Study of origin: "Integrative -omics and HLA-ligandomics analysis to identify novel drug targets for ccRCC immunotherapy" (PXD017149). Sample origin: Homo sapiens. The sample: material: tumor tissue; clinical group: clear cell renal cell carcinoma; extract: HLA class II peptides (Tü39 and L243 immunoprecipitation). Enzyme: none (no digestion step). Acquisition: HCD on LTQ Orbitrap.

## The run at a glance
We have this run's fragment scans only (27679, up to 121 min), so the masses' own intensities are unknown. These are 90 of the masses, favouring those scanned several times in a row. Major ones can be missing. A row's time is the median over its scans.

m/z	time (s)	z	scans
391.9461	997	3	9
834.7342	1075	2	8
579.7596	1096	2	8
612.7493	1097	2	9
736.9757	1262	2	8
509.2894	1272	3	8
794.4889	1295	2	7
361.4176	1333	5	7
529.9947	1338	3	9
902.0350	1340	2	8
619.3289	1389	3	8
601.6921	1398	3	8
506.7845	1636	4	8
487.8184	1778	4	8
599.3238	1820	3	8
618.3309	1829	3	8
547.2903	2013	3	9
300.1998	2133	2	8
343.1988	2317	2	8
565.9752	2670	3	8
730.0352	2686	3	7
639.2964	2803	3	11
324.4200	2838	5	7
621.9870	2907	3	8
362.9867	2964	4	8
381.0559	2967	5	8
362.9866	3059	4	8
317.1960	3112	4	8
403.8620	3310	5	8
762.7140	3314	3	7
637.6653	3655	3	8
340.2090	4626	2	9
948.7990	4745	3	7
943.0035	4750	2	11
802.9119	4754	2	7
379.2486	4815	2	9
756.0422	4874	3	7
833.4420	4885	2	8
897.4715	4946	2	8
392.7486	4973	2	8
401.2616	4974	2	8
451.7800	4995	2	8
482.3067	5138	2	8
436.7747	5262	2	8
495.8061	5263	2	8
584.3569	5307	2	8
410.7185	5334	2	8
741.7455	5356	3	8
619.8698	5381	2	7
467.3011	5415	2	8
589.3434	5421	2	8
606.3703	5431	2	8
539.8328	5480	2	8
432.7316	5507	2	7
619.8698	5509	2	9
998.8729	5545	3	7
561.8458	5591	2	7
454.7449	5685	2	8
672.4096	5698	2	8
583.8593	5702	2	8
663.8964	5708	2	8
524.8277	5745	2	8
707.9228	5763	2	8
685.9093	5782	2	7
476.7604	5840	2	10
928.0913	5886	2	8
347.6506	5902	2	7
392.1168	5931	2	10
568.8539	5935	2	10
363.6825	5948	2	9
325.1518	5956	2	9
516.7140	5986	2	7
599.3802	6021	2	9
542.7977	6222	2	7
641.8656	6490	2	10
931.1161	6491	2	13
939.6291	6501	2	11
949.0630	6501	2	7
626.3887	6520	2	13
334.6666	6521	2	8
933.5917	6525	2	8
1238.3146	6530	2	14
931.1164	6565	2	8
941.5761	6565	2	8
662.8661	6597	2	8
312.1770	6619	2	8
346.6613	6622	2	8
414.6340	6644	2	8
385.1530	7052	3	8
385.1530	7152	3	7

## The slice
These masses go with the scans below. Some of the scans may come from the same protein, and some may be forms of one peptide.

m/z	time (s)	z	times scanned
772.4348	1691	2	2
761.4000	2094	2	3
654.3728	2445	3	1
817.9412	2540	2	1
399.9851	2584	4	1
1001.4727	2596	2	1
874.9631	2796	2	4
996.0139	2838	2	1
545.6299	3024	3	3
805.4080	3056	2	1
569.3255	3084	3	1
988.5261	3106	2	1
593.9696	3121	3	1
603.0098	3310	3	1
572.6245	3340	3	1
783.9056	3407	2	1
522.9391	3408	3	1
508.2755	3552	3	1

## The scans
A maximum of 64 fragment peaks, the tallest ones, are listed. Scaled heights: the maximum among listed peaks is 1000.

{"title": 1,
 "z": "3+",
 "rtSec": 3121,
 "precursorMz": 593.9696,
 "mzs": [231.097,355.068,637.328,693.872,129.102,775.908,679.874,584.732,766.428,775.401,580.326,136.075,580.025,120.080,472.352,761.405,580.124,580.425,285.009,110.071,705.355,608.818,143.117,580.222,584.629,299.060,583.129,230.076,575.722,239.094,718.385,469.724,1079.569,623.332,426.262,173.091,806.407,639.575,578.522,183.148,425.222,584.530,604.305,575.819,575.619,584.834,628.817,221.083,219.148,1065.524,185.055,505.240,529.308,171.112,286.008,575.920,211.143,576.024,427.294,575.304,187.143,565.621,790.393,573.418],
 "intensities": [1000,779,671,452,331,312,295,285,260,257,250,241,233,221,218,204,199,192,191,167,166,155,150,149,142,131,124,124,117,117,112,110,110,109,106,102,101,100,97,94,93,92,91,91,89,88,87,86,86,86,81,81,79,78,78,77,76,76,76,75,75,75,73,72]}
Putative IDs: {"DNPLFKSATTTVM(ox)NPK": "very likely, 90%"}
Protein: Integrin beta-2 (ITGB2, P05107)
Peak labels: 120.08 = imm. F; 129.10 = y(1)-H2O; 230.08 = b(2); 505.24 = y(4); 604.31 = y(5); 705.36 = y(6); 718.39 = y(13)-H2O²⁺; 775.91 = y(14)²⁺; 806.41 = y(7); 1065.52 = y(10)

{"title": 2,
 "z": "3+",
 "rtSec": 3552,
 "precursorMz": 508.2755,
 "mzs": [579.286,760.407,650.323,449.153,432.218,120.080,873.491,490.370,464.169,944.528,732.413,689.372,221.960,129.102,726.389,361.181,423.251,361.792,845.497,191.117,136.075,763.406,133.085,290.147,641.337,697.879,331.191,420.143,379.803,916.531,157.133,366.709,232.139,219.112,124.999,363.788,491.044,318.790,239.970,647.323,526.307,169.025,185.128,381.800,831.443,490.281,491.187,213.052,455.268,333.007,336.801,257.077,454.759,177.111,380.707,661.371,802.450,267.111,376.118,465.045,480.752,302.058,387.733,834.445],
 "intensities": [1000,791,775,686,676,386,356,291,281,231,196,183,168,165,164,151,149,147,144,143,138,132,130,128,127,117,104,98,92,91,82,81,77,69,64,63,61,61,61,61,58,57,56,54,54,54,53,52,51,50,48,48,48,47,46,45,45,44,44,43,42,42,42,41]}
Putative IDs: {"AGLGRAYALAFAERG": "near certain, 99%"}
Protein: Peroxisomal multifunctional enzyme type 2 (HSD17B4, P51659)
Peak labels: 120.08 = imm. F; 136.08 = imm. Y; 157.13 = AL-CO internal; 185.13 = AL internal; 191.12 = AF-CO internal; 219.11 = AF internal; 232.14 = y(2); 290.15 = y(5)²⁺; 361.18 = y(3); 380.71 = b(8)²⁺; 432.22 = y(4); 455.27 = b(5); 526.31 = b(6); 579.29 = y(5); 641.34 = y(12)²⁺; 650.32 = y(6); 689.37 = b(7); 697.88 = y(13)²⁺; 726.39 = y(14)²⁺; 732.41 = a(8); 760.41 = b(8); 763.41 = y(7); 834.45 = y(8); 845.50 = a(9); 873.49 = b(9); 916.53 = a(10); 944.53 = b(10)

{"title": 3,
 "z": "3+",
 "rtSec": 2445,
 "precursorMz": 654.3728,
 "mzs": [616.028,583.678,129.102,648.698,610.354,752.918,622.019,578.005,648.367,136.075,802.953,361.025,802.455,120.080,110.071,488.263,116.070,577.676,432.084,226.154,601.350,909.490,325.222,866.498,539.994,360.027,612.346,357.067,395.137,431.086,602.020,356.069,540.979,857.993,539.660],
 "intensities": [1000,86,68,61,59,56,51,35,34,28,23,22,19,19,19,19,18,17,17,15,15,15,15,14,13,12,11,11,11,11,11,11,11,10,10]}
Putative IDs: {"DPKVPRAGTLPLRSSRNP": "toss-up, 60%", "anything else": "toss-up, 40%"}
Protein: Exocyst complex component 3-like protein 2 (EXOC3L2, Q2M3D2), if the peptide is right
Peak labels: 116.07 = y(1); 540.98 = y(15)³⁺; 583.68 = y(16)³⁺; 616.03 = y(17)³⁺; 648.37 = p-H2O³⁺; 648.70 = p-NH3³⁺; 752.92 = y(14)-NH3²⁺; 802.46 = y(15)-NH3²⁺; 802.95 = y(15)-NH3²⁺+i; 857.99 = b(16)-NH3²⁺; 866.50 = b(16)²⁺; 909.49 = y(8)-NH3

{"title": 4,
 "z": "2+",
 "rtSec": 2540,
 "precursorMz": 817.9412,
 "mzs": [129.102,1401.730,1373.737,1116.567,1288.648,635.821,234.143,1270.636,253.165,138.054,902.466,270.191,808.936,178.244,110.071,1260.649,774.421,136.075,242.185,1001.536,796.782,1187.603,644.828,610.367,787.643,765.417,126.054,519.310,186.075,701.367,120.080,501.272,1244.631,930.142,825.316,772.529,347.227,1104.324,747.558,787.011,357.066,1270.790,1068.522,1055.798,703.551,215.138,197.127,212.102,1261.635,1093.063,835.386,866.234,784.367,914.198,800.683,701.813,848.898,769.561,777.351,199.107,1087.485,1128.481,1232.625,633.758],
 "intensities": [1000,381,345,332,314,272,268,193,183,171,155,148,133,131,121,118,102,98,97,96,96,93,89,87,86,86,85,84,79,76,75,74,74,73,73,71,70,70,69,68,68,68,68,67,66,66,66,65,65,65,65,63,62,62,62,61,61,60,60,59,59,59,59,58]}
Putative IDs: {"LRPKDYEVDATLKS": "near certain, 99%"}
Protein: Collagen alpha-2(I) chain (COL1A2, P08123)
Peak labels: 136.08 = imm. Y; 197.13 = TL-H2O internal; 215.14 = TL internal; 234.14 = y(2); 242.19 = LK internal; 253.17 = b(2)-NH3; 270.19 = b(2); 347.23 = y(3); 501.27 = b(8)²⁺; 519.31 = y(5); 610.37 = b(5); 635.82 = b(11)-H2O²⁺; 644.83 = b(11)²⁺; 701.37 = b(12)²⁺; 765.42 = b(13)²⁺; 808.94 = p-H2O²⁺; 902.47 = b(7); 1001.54 = b(8); 1116.57 = b(9); 1187.60 = b(10); 1260.65 = a(11); 1270.64 = b(11)-H2O; 1288.65 = b(11); 1373.74 = a(12); 1401.73 = b(12)

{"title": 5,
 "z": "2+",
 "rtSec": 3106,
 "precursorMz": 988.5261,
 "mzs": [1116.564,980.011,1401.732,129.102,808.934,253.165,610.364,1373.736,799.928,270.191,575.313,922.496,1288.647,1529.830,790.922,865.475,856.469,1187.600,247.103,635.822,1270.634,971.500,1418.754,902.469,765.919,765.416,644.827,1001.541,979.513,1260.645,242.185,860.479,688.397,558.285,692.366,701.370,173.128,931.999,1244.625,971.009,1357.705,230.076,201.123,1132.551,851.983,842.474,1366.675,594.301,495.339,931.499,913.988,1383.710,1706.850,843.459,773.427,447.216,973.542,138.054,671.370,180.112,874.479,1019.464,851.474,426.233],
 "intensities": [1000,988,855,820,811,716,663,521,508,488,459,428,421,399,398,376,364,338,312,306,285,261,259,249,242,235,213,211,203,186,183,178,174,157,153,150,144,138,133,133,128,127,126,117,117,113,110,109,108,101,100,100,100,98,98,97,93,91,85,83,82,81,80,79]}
Compared with scan 4, this peptide measures about 341.17 Da heavier. The peaks in common include scan 4's b(8), b(9), b(10), b(11), b(11)²⁺, b(12), b(12)²⁺ and b(13)²⁺. Shifted by that mass: that scan's y(2) to 575.31 (y(5) here), y(3) to 688.40 (y(6) here), y(5) to 860.48 (y(8) here).
Putative IDs: {"LRPKDYEVDATLKSLNN": "near certain, 99%"}
Protein: Collagen alpha-2(I) chain (COL1A2, P08123)
Peak labels: 173.13 = SL-CO internal; 201.12 = SL internal; 230.08 = y(2)-NH3; 242.19 = LK internal; 247.10 = y(2); 253.17 = b(2)-NH3; 270.19 = b(2); 447.22 = y(4); 495.34 = b(4); 558.29 = y(5)-NH3; 575.31 = y(5); 594.30 = b(10)²⁺; 610.36 = b(5); 635.82 = b(11)-H2O²⁺; 644.83 = b(11)²⁺; 671.37 = y(6)-NH3; 688.40 = y(6); 692.37 = b(12)-H2O²⁺; 701.37 = b(12)²⁺; 765.42 = b(13)²⁺; 765.92 = b(13)²⁺+i; 773.43 = b(6); 799.93 = b(14)-H2O²⁺; 808.93 = b(14)²⁺; 842.47 = y(8)-H2O; 843.46 = y(8)-NH3; 856.47 = b(15)-H2O²⁺; 860.48 = y(8); 865.48 = b(15)²⁺; 874.48 = a(7); 902.47 = b(7); 913.99 = b(16)-NH3²⁺; 922.50 = b(16)²⁺; 973.54 = a(8); 979.51 = p-H2O²⁺; 980.01 = p-NH3²⁺; 1001.54 = b(8); 1116.56 = b(9); 1187.60 = b(10); 1260.65 = a(11); 1270.63 = b(11)-H2O; 1288.65 = b(11); 1366.68 = y(12); 1373.74 = a(12); 1383.71 = b(12)-H2O; 1401.73 = b(12); 1529.83 = b(13); 1706.85 = y(15)

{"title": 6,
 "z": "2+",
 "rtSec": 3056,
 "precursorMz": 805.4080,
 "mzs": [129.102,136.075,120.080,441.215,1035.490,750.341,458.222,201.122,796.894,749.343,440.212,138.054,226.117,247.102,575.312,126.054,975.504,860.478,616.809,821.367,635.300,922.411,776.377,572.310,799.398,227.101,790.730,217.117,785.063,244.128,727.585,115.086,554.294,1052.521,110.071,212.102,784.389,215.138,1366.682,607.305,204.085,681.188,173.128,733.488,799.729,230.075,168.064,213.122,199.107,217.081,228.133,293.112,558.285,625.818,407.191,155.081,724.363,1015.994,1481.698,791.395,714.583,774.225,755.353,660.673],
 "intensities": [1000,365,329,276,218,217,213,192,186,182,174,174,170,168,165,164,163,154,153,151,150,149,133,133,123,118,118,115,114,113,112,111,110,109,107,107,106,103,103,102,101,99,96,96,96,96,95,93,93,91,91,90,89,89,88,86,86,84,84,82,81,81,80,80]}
Against scan 5, this peptide measures about 366.24 Da lighter. The peaks in common include that scan's y(2), y(5), y(8) and y(12). Shifted by that mass: that scan's b(5) to 244.13 (b(2) here), b(6) to 407.19 (b(3) here), b(8) to 635.30 (b(5) here), b(10) to 821.37 (b(7) here), b(11) to 922.41 (b(8) here).
Putative IDs: {"KDYEVDATLKSLNN": "near certain, 99%"}
Protein: Collagen alpha-2(I) chain (COL1A2, P08123)
Peak labels: 136.08 = imm. Y; 226.12 = b(2)-H2O; 227.10 = b(2)-NH3; 230.08 = y(2)-NH3; 244.13 = b(2); 247.10 = y(2); 407.19 = b(3); 558.29 = y(5)-NH3; 575.31 = y(5); 607.31 = a(5); 616.81 = b(11)-H2O²⁺; 625.82 = b(11)²⁺; 635.30 = b(5); 796.89 = p-NH3²⁺; 821.37 = b(7); 860.48 = y(8); 922.41 = b(8); 975.50 = y(9); 1035.49 = b(9); 1366.68 = y(12); 1481.70 = y(13)

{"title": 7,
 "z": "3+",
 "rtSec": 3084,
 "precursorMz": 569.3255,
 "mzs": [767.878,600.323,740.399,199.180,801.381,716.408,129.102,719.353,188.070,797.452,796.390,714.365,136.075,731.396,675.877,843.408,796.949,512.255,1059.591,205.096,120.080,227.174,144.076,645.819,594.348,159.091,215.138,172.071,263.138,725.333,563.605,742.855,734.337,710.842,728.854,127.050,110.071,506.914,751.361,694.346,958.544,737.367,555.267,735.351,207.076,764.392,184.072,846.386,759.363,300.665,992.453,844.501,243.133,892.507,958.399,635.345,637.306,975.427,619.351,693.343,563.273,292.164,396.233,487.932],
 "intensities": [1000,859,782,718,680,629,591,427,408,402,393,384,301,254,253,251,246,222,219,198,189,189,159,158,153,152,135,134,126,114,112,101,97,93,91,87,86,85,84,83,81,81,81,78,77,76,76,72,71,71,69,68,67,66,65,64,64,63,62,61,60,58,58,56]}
Putative IDs: {"IIEYKTNKPSRLPF": "near certain, 99%"}
Protein: Collagen alpha-2(I) chain (COL1A2, P08123)
Peak labels: 120.08 = imm. F; 136.08 = imm. Y; 199.18 = a(2); 227.17 = b(2); 263.14 = y(2); 594.35 = y(10)²⁺; 619.35 = y(5); 675.88 = y(11)²⁺; 716.41 = y(6); 731.40 = b(6)-NH3; 740.40 = y(12)²⁺; 844.50 = y(7); 958.54 = y(8); 1059.59 = y(9)
Probably mixed in: NGPFRYQENPRAAW, charge 3, m/z 569.28; its peaks: 172.07 = b(2); 205.10 = y(1); 600.32 = y(5); 714.37 = y(6); 735.35 = b(6); 843.41 = y(7); 992.45 = b(8)

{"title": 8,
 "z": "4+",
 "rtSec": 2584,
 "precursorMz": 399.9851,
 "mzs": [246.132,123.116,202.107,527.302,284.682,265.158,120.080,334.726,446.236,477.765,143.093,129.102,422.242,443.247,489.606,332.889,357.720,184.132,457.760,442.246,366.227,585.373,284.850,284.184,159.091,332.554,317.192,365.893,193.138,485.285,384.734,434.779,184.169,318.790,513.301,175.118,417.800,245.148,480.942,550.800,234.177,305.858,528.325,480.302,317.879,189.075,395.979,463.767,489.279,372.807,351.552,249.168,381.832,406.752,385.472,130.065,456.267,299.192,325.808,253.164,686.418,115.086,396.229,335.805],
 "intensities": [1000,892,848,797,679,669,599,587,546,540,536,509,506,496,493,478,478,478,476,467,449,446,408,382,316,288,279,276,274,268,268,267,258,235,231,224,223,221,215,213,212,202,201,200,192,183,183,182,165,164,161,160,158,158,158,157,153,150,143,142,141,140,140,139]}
Putative IDs: {"LRARWAEAVARAAR": "near certain, 99%"}
Protein: Exocyst complex component 3-like protein 2 (EXOC3L2, Q2M3D2)
Peak labels: 159.09 = imm. W; 175.12 = y(1); 249.17 = b(4)²⁺; 253.16 = b(2)-NH3; 317.19 = y(3); 357.72 = y(7)²⁺; 422.24 = y(8)²⁺; 442.25 = b(7)²⁺; 443.25 = y(12)³⁺; 456.27 = y(4)-NH3; 457.76 = y(9)²⁺; 477.77 = b(8)²⁺; 480.30 = b(4)-NH3; 527.30 = b(9)²⁺; 550.80 = y(10)²⁺

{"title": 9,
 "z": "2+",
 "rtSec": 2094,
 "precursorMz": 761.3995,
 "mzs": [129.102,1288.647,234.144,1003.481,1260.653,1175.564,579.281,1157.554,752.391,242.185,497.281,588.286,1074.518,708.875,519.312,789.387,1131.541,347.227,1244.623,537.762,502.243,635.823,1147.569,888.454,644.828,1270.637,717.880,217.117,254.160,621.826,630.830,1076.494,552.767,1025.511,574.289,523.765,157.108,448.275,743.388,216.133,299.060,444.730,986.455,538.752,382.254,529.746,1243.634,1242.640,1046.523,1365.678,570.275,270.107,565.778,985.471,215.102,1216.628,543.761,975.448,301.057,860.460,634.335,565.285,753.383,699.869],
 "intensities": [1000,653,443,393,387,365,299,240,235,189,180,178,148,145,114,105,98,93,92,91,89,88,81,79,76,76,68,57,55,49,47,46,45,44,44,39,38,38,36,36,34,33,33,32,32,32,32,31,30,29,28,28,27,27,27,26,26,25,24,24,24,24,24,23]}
Relative to scan 4, this peptide measures about 113.08 Da lighter. The peaks in common include scan 4's y(2), y(3) and y(5). Moved by the same mass, divided by the ion's charge: scan 4's b(5) to 497.28 (b(4) here), b(7) to 789.39 (b(6) here), b(8) to 888.45 (b(7) here), b(8)²⁺ to 444.73 (b(7)²⁺ here), b(9) to 1003.48 (b(8) here).
Putative IDs: {"RPKDYEVDATLKS": "near certain, 99%"}
Protein: Collagen alpha-2(I) chain (COL1A2, P08123)
Peak labels: 215.10 = VD internal; 216.13 = y(2)-H2O; 217.12 = y(2)-NH3; 234.14 = y(2); 242.19 = LK internal; 254.16 = b(2); 347.23 = y(3); 382.25 = b(3); 444.73 = b(7)²⁺; 448.28 = y(4); 497.28 = b(4); 502.24 = b(8)²⁺; 519.31 = y(5); 537.76 = b(9)²⁺; 579.28 = b(10)-H2O²⁺; 588.29 = b(10)²⁺; 634.34 = y(6); 635.82 = b(11)-H2O²⁺; 644.83 = b(11)²⁺; 699.87 = b(12)-H2O²⁺; 708.88 = b(12)²⁺; 752.39 = p-H2O²⁺; 789.39 = b(6); 860.46 = a(7); 888.45 = b(7); 985.47 = b(8)-H2O; 986.46 = b(8)-NH3; 1003.48 = b(8); 1025.51 = y(9); 1046.52 = a(9); 1074.52 = b(9); 1147.57 = a(10); 1157.55 = b(10)-H2O; 1175.56 = b(10); 1260.65 = a(11); 1270.64 = b(11)-H2O; 1288.65 = b(11); 1365.68 = y(12)

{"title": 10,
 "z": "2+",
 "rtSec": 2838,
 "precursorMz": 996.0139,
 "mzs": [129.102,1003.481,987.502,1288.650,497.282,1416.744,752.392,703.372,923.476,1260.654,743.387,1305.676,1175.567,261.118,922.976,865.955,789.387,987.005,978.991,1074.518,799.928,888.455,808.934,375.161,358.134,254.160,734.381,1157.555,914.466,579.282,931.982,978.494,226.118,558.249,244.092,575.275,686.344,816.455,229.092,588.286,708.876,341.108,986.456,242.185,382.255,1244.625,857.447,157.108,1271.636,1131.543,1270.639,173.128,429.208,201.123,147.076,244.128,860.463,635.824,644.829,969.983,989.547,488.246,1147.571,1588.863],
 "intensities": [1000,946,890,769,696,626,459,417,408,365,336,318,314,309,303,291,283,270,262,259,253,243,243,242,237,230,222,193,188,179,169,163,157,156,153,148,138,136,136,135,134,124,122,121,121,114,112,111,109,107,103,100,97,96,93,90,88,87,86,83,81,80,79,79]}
Relative to scan 9, the neutral mass is about 469.23 Da heavier. Recurring here: scan 9's b(7), b(8), b(9), b(10), b(10)²⁺, b(11), b(11)²⁺ and b(12)²⁺. Shifted by that mass: that scan's y(2) to 703.37 (y(6) here), y(3) to 816.46 (y(7) here).
Putative IDs: {"RPKDYEVDATLKSLNNQ": "near certain, 99%"}
Protein: Collagen alpha-2(I) chain (COL1A2, P08123)
Peak labels: 147.08 = y(1); 173.13 = SL-CO internal; 201.12 = SL internal; 229.09 = NN internal; 242.19 = LK internal; 244.09 = y(2)-NH3; 244.13 = KD internal; 254.16 = b(2); 261.12 = y(2); 358.13 = y(3)-NH3; 375.16 = y(3); 382.26 = b(3); 429.21 = SLNN internal; 488.25 = y(4); 497.28 = b(4); 558.25 = y(5)-NH3; 575.28 = y(5); 579.28 = b(10)-H2O²⁺; 588.29 = b(10)²⁺; 635.82 = b(11)-H2O²⁺; 644.83 = b(11)²⁺; 686.34 = y(6)-NH3; 703.37 = y(6); 708.88 = b(12)²⁺; 743.39 = b(13)-H2O²⁺; 752.39 = b(13)²⁺; 789.39 = b(6); 799.93 = b(14)-H2O²⁺; 808.93 = b(14)²⁺; 816.46 = y(7); 857.45 = b(15)-NH3²⁺; 860.46 = a(7); 865.96 = b(15)²⁺; 888.46 = b(7); 914.47 = b(16)-NH3²⁺; 922.98 = b(16)²⁺; 923.48 = b(16)²⁺+i; 986.46 = b(8)-NH3; 987.01 = p-H2O²⁺; 987.50 = p-NH3²⁺; 1003.48 = b(8); 1074.52 = b(9); 1147.57 = a(10); 1157.56 = b(10)-H2O; 1175.57 = b(10); 1260.65 = a(11); 1270.64 = b(11)-H2O; 1271.64 = b(11)-H2O+i; 1288.65 = b(11); 1416.74 = b(12)

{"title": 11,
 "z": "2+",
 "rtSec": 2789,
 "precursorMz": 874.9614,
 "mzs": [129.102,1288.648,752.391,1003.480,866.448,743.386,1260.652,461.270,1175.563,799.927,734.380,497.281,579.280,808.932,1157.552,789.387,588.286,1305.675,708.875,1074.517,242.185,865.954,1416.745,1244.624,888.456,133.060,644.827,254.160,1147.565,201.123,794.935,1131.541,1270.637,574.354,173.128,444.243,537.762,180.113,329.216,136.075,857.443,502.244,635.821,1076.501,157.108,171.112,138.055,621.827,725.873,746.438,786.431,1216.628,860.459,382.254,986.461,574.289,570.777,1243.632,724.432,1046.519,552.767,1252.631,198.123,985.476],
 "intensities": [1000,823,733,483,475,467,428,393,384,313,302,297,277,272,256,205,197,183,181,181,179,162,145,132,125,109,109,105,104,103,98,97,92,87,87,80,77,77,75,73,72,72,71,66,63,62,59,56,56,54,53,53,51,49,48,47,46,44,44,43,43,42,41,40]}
Against scan 9, this peptide measures about 227.12 Da heavier. Recurring here: scan 9's b(8)²⁺, b(9), b(9)²⁺, b(10), b(10)²⁺, b(11), b(11)²⁺ and b(12)²⁺. Shifted by that mass: that scan's y(2) to 461.27 (y(4) here), y(3) to 574.35 (y(5) here), y(5) to 746.44 (y(7) here), y(9) to 1252.63 (y(11) here).
Putative IDs: {"RPKDYEVDATLKSLN": "near certain, 99%"}
Protein: Collagen alpha-2(I) chain (COL1A2, P08123)
Peak labels: 133.06 = y(1); 136.08 = imm. Y; 173.13 = SL-CO internal; 201.12 = SL internal; 242.19 = LK internal; 254.16 = b(2); 329.22 = LKS internal; 382.25 = b(3); 444.24 = y(4)-NH3; 461.27 = y(4); 497.28 = b(4); 502.24 = b(8)²⁺; 537.76 = b(9)²⁺; 574.35 = y(5); 579.28 = b(10)-H2O²⁺; 588.29 = b(10)²⁺; 635.82 = b(11)-H2O²⁺; 644.83 = b(11)²⁺; 708.88 = b(12)²⁺; 743.39 = b(13)-H2O²⁺; 746.44 = y(7); 752.39 = b(13)²⁺; 789.39 = b(6); 799.93 = b(14)-H2O²⁺; 808.93 = b(14)²⁺; 860.46 = a(7); 865.95 = p-H2O²⁺; 866.45 = p-NH3²⁺; 888.46 = b(7); 985.48 = b(8)-H2O; 986.46 = b(8)-NH3; 1003.48 = b(8); 1046.52 = a(9); 1074.52 = b(9); 1147.57 = a(10); 1157.55 = b(10)-H2O; 1175.56 = b(10); 1252.63 = y(11); 1260.65 = a(11); 1270.64 = b(11)-H2O; 1288.65 = b(11); 1416.75 = b(12)

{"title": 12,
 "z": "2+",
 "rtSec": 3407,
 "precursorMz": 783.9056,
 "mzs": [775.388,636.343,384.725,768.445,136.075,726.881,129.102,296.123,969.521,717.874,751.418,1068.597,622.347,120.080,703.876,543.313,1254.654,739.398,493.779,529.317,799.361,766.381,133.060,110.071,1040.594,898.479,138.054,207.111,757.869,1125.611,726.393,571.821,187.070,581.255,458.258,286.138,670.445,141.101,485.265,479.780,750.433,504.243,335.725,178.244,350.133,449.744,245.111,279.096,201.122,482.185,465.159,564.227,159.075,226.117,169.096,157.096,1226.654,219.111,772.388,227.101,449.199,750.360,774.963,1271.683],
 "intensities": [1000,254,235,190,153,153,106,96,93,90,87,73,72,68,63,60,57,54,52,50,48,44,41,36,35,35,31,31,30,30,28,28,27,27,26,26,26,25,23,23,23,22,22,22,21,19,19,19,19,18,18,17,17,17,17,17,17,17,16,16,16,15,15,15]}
Putative IDs: {"GVRRALDFAVGEYN": "near certain, 99%"}
Protein: Cystatin-C (CST3, P01034)
Peak labels: 120.08 = imm. F; 129.10 = a(2); 133.06 = y(1); 136.08 = imm. Y; 157.10 = b(2); 159.08 = GE-CO internal; 187.07 = GE internal; 219.11 = FA internal; 279.10 = y(2)-NH3; 286.14 = VGE internal; 296.12 = y(2); 350.13 = GEY internal; 384.73 = b(7)²⁺; 449.20 = VGEY internal; 449.74 = b(8)-NH3²⁺; 458.26 = b(8)²⁺; 465.16 = y(4)-NH3; 482.19 = y(4); 485.27 = b(9)-NH3²⁺; 493.78 = b(9)²⁺; 543.31 = b(10)²⁺; 564.23 = y(5)-NH3; 571.82 = b(11)²⁺; 581.26 = y(5); 636.34 = b(12)²⁺; 717.87 = b(13)²⁺; 750.43 = b(7)-H2O; 751.42 = b(7)-NH3; 768.45 = b(7); 775.39 = p-NH3²⁺; 799.36 = y(7); 898.48 = b(8)-NH3; 969.52 = b(9)-NH3; 1068.60 = b(10)-NH3; 1125.61 = b(11)-NH3; 1254.65 = b(12)-NH3; 1271.68 = b(12)

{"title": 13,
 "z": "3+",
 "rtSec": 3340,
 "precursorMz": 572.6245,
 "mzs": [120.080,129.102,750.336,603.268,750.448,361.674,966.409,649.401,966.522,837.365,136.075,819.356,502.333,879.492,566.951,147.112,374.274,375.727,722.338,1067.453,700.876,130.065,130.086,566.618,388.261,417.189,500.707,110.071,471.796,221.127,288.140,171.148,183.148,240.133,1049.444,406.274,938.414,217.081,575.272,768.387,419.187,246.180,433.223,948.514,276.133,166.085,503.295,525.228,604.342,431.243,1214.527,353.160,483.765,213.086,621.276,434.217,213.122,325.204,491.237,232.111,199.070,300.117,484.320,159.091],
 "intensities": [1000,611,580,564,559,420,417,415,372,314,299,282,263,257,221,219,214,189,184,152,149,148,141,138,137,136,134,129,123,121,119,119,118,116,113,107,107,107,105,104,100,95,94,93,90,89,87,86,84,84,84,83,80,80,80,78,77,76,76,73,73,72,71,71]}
Putative IDs: {"MREWFSETFQKVK": "near certain, 99%"}
Protein: Apolipoprotein C-I (APOC1, P02654)
Peak labels: 120.08 = imm. F; 129.10 = y(1)-H2O; 130.09 = y(1)-NH3; 147.11 = y(1); 159.09 = imm. W; 199.07 = SE-H2O internal; 217.08 = SE internal; 246.18 = y(2); 276.13 = FQ internal; 325.20 = y(5)²⁺; 374.27 = y(3); 375.73 = y(6)²⁺; 417.19 = b(3); 419.19 = b(6)²⁺; 431.24 = y(7)-H2O²⁺; 483.77 = y(8)²⁺; 484.32 = y(4)-H2O; 502.33 = y(4); 503.30 = FQKV internal; 525.23 = b(8)-H2O²⁺; 566.62 = p-H2O³⁺; 566.95 = p-NH3³⁺; 575.27 = a(4); 603.27 = b(4); 649.40 = y(5); 722.34 = a(5); 750.34 = b(5); 750.45 = y(6); 819.36 = b(6)-H2O; 837.37 = b(6); 879.49 = y(7); 938.41 = a(7); 948.51 = y(8)-H2O; 966.41 = b(7); 966.52 = y(8); 1049.44 = b(8)-H2O; 1067.45 = b(8); 1214.53 = b(9)

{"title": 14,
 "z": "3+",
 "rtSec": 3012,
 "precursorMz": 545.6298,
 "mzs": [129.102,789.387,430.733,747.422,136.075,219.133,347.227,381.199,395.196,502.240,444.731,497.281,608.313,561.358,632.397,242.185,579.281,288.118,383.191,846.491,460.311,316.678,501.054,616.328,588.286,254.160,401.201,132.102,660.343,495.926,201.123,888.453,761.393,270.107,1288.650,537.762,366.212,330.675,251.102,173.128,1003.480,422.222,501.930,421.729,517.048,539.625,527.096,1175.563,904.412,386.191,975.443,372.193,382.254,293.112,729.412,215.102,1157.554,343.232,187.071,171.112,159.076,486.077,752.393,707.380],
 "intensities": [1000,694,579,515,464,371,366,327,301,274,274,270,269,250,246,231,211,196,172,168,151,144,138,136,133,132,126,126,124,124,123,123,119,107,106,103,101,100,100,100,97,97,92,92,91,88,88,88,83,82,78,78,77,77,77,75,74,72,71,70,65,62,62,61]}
Relative to scan 9, this peptide measures about 113.08 Da heavier. The peaks in common include scan 9's b(7), b(7)²⁺, b(8), b(8)²⁺, b(9)²⁺, b(10), b(10)²⁺ and b(11). Moved by the same mass: scan 9's y(2) to 347.23 (y(3) here), y(3) to 460.31 (y(4) here), y(4) to 561.36 (y(5) here), y(5) to 632.40 (y(6) here), y(6) to 747.42 (y(7) here).
Putative IDs: {"RPKDYEVDATLKSL": "near certain, 99%"}
Protein: Collagen alpha-2(I) chain (COL1A2, P08123)
Peak labels: 132.10 = y(1); 136.08 = imm. Y; 159.08 = DA-CO internal; 187.07 = DA internal; 201.12 = y(2)-H2O; 215.10 = VD internal; 219.13 = y(2); 242.19 = LK internal; 254.16 = b(2); 270.11 = DAT-H2O internal; 288.12 = DAT internal; 293.11 = YE internal; 330.68 = b(5)²⁺; 343.23 = TLK internal; 347.23 = y(3); 382.25 = b(3); 386.19 = b(6)-H2O²⁺; 395.20 = b(6)²⁺; 401.20 = DATL internal; 444.73 = b(7)²⁺; 460.31 = y(4); 497.28 = b(4); 502.24 = b(8)²⁺; 537.76 = b(9)²⁺; 539.63 = p-H2O³⁺; 561.36 = y(5); 579.28 = b(10)-H2O²⁺; 588.29 = b(10)²⁺; 632.40 = y(6); 660.34 = b(5); 729.41 = y(7)-H2O; 747.42 = y(7); 752.39 = b(13)²⁺; 761.39 = a(6); 789.39 = b(6); 846.49 = y(8); 888.45 = b(7); 1003.48 = b(8); 1157.55 = b(10)-H2O; 1175.56 = b(10); 1288.65 = b(11)

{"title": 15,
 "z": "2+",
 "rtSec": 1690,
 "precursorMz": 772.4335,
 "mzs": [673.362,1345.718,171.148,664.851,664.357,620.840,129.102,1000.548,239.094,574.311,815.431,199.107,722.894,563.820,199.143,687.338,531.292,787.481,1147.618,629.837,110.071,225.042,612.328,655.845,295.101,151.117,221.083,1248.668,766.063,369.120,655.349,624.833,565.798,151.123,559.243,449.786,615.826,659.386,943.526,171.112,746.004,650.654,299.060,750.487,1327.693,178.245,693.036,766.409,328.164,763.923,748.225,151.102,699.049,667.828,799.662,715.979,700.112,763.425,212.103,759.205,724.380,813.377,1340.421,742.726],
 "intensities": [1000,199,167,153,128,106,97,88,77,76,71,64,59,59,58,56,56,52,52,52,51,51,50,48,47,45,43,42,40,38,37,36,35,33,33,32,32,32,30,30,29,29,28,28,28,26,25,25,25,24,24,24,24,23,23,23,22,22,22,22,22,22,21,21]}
Putative IDs: {"VVPTFGKKKGPNANS": "near certain, 99%"}
Protein: Ubiquitin-like FUBI-ribosomal protein eS30 fusion protein (FAU, P62861)
Peak labels: 171.11 = PT-CO internal; 171.15 = a(2); 199.11 = PT internal; 199.14 = b(2); 212.10 = PN internal; 531.29 = PTFGK internal; 559.24 = y(6); 565.80 = y(11)-NH3²⁺; 574.31 = y(11)²⁺; 615.83 = y(12)-H2O²⁺; 624.83 = y(12)²⁺; 659.39 = PTFGKK internal; 664.36 = y(13)-H2O²⁺; 664.85 = y(13)-NH3²⁺; 673.36 = y(13)²⁺; 687.34 = y(7); 722.89 = y(14)²⁺; 763.43 = p-H2O²⁺; 763.92 = p-NH3²⁺; 815.43 = y(8); 943.53 = y(9); 1000.55 = y(10); 1147.62 = y(11); 1248.67 = y(12); 1327.69 = y(13)-H2O; 1345.72 = y(13)

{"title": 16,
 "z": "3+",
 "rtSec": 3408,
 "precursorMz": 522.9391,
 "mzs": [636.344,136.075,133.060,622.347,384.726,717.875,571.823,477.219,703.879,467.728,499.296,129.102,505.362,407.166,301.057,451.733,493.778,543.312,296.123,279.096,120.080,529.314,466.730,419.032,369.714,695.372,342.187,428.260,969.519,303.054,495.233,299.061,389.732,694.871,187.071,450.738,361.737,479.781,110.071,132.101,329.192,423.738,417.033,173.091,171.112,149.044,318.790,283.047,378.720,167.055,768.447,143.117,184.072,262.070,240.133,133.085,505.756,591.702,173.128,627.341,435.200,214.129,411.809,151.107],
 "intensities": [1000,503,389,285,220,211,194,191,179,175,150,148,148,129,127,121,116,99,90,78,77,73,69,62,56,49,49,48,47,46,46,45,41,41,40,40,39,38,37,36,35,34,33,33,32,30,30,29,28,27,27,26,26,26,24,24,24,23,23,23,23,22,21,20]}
Same neutral mass as scan 12, in a different charge state and at about the same time. Recurring here: scan 12's b(7)²⁺, b(9)²⁺, b(10)²⁺, b(11)²⁺, b(12)²⁺, b(13)²⁺, y(1) and y(2).
Putative IDs: {"GVRRALDFAVGEYN": "very likely, 90%"}
Protein: Cystatin-C (CST3, P01034)
Peak labels: 120.08 = imm. F; 129.10 = a(2); 133.06 = y(1); 136.08 = imm. Y; 143.12 = AV-CO internal; 171.11 = AV internal; 187.07 = GE internal; 279.10 = y(2)-NH3; 296.12 = y(2); 384.73 = b(7)²⁺; 493.78 = b(9)²⁺; 543.31 = b(10)²⁺; 571.82 = b(11)²⁺; 627.34 = b(12)-H2O²⁺; 636.34 = b(12)²⁺; 717.88 = b(13)²⁺; 768.45 = b(7); 969.52 = b(9)-NH3

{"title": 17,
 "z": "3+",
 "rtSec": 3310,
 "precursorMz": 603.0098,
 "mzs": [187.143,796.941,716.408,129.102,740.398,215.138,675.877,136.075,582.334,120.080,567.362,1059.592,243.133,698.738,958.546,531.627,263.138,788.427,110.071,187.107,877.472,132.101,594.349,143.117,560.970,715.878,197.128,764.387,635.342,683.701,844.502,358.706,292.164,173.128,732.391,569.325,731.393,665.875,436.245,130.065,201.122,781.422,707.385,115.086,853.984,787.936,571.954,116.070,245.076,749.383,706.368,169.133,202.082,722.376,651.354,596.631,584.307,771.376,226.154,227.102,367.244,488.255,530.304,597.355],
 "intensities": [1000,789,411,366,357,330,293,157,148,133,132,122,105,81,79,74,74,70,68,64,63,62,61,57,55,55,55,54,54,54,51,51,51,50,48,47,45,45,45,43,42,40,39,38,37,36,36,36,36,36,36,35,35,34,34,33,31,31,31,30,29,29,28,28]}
Relative to scan 7, the neutral mass is about 101.05 Da heavier. Recurring here: that scan's y(2), y(6), y(7), y(8), y(9), y(10)²⁺, y(11)²⁺ and y(12)²⁺.
Putative IDs: {"TIIEYKTNKPSRLPF": "near certain, 99%"}
Protein: Collagen alpha-2(I) chain (COL1A2, P08123)
Peak labels: 120.08 = imm. F; 136.08 = imm. Y; 187.14 = a(2); 197.13 = b(2)-H2O; 215.14 = b(2); 226.15 = KP internal; 243.13 = IE internal; 263.14 = y(2); 292.16 = YK internal; 358.71 = y(6)²⁺; 367.24 = RLP internal; 530.30 = y(9)²⁺; 531.63 = y(13)³⁺; 569.33 = y(14)³⁺; 594.35 = y(10)²⁺; 675.88 = y(11)²⁺; 716.41 = y(6); 731.39 = b(6)-NH3; 740.40 = y(12)²⁺; 787.94 = y(13)-H2O²⁺; 788.43 = y(13)-NH3²⁺; 796.94 = y(13)²⁺; 844.50 = y(7); 958.55 = y(8); 1059.59 = y(9)

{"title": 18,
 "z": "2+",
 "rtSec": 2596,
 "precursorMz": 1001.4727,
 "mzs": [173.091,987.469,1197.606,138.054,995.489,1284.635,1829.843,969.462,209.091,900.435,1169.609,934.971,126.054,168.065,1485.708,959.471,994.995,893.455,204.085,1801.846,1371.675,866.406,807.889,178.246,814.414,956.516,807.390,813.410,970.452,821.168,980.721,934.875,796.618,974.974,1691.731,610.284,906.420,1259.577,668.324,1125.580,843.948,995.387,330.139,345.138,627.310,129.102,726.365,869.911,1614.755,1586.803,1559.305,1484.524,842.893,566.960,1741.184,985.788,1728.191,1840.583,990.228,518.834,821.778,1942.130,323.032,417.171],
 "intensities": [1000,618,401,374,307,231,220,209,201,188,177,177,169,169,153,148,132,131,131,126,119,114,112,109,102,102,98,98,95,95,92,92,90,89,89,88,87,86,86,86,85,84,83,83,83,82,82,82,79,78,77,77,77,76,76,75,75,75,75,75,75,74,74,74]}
Putative IDs: {"TPIERESSSPLSSNQSEPG": "near certain, 99%"}
Protein: Interferon gamma receptor 1 (IFNGR1, P15260)
Peak labels: 173.09 = y(2); 330.14 = SNQ internal; 345.14 = QSE internal; 417.17 = SSNQ internal; 627.31 = PLSSNQ internal; 726.37 = b(6); 807.39 = b(15)²⁺; 807.89 = b(15)²⁺+i; 813.41 = b(7); 814.41 = b(7)+i; 900.44 = b(8); 906.42 = b(17)-H2O²⁺; 959.47 = a(9); 969.46 = b(9)-H2O; 970.45 = b(9)-NH3; 987.47 = b(9); 1169.61 = a(11); 1197.61 = b(11); 1284.64 = b(12); 1371.68 = b(13); 1485.71 = b(14); 1801.85 = a(17); 1829.84 = b(17)

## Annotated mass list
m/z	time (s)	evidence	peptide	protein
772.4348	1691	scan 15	VVPTFGKKKGPNANS	FAU
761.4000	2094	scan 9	RPKDYEVDATLKS	COL1A2
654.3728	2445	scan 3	DPKVPRAGTLPLRSSRNP (uncertain)	EXOC3L2, if the peptide is right
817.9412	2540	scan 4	LRPKDYEVDATLKS	COL1A2
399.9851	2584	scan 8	LRARWAEAVARAAR	EXOC3L2
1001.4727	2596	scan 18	TPIERESSSPLSSNQSEPG	IFNGR1
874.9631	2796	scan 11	RPKDYEVDATLKSLN	COL1A2
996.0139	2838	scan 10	RPKDYEVDATLKSLNNQ	COL1A2
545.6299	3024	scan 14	RPKDYEVDATLKSL	COL1A2
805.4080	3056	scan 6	KDYEVDATLKSLNN	COL1A2
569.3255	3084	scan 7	IIEYKTNKPSRLPF	COL1A2
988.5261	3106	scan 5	LRPKDYEVDATLKSLNN	COL1A2
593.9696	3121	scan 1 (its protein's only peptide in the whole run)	DNPLFKSATTTVM(ox)NPK	ITGB2 (rests on one peptide)
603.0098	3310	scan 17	TIIEYKTNKPSRLPF	COL1A2
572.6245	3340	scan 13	MREWFSETFQKVK	APOC1
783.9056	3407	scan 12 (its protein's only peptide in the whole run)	GVRRALDFAVGEYN	CST3 (rests on one peptide)
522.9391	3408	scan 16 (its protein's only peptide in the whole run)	GVRRALDFAVGEYN	CST3 (rests on one peptide)
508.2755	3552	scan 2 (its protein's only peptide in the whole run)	AGLGRAYALAFAERG	HSD17B4 (rests on one peptide)

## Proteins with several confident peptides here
- Scans 4, 5, 6, 7, 9, 10, 11, 14 and 17: 9 peptides of Collagen alpha-2(I) chain (COL1A2, P08123). These scans cover residues 1128-1145 and 1327-1341 of its 1366 residues.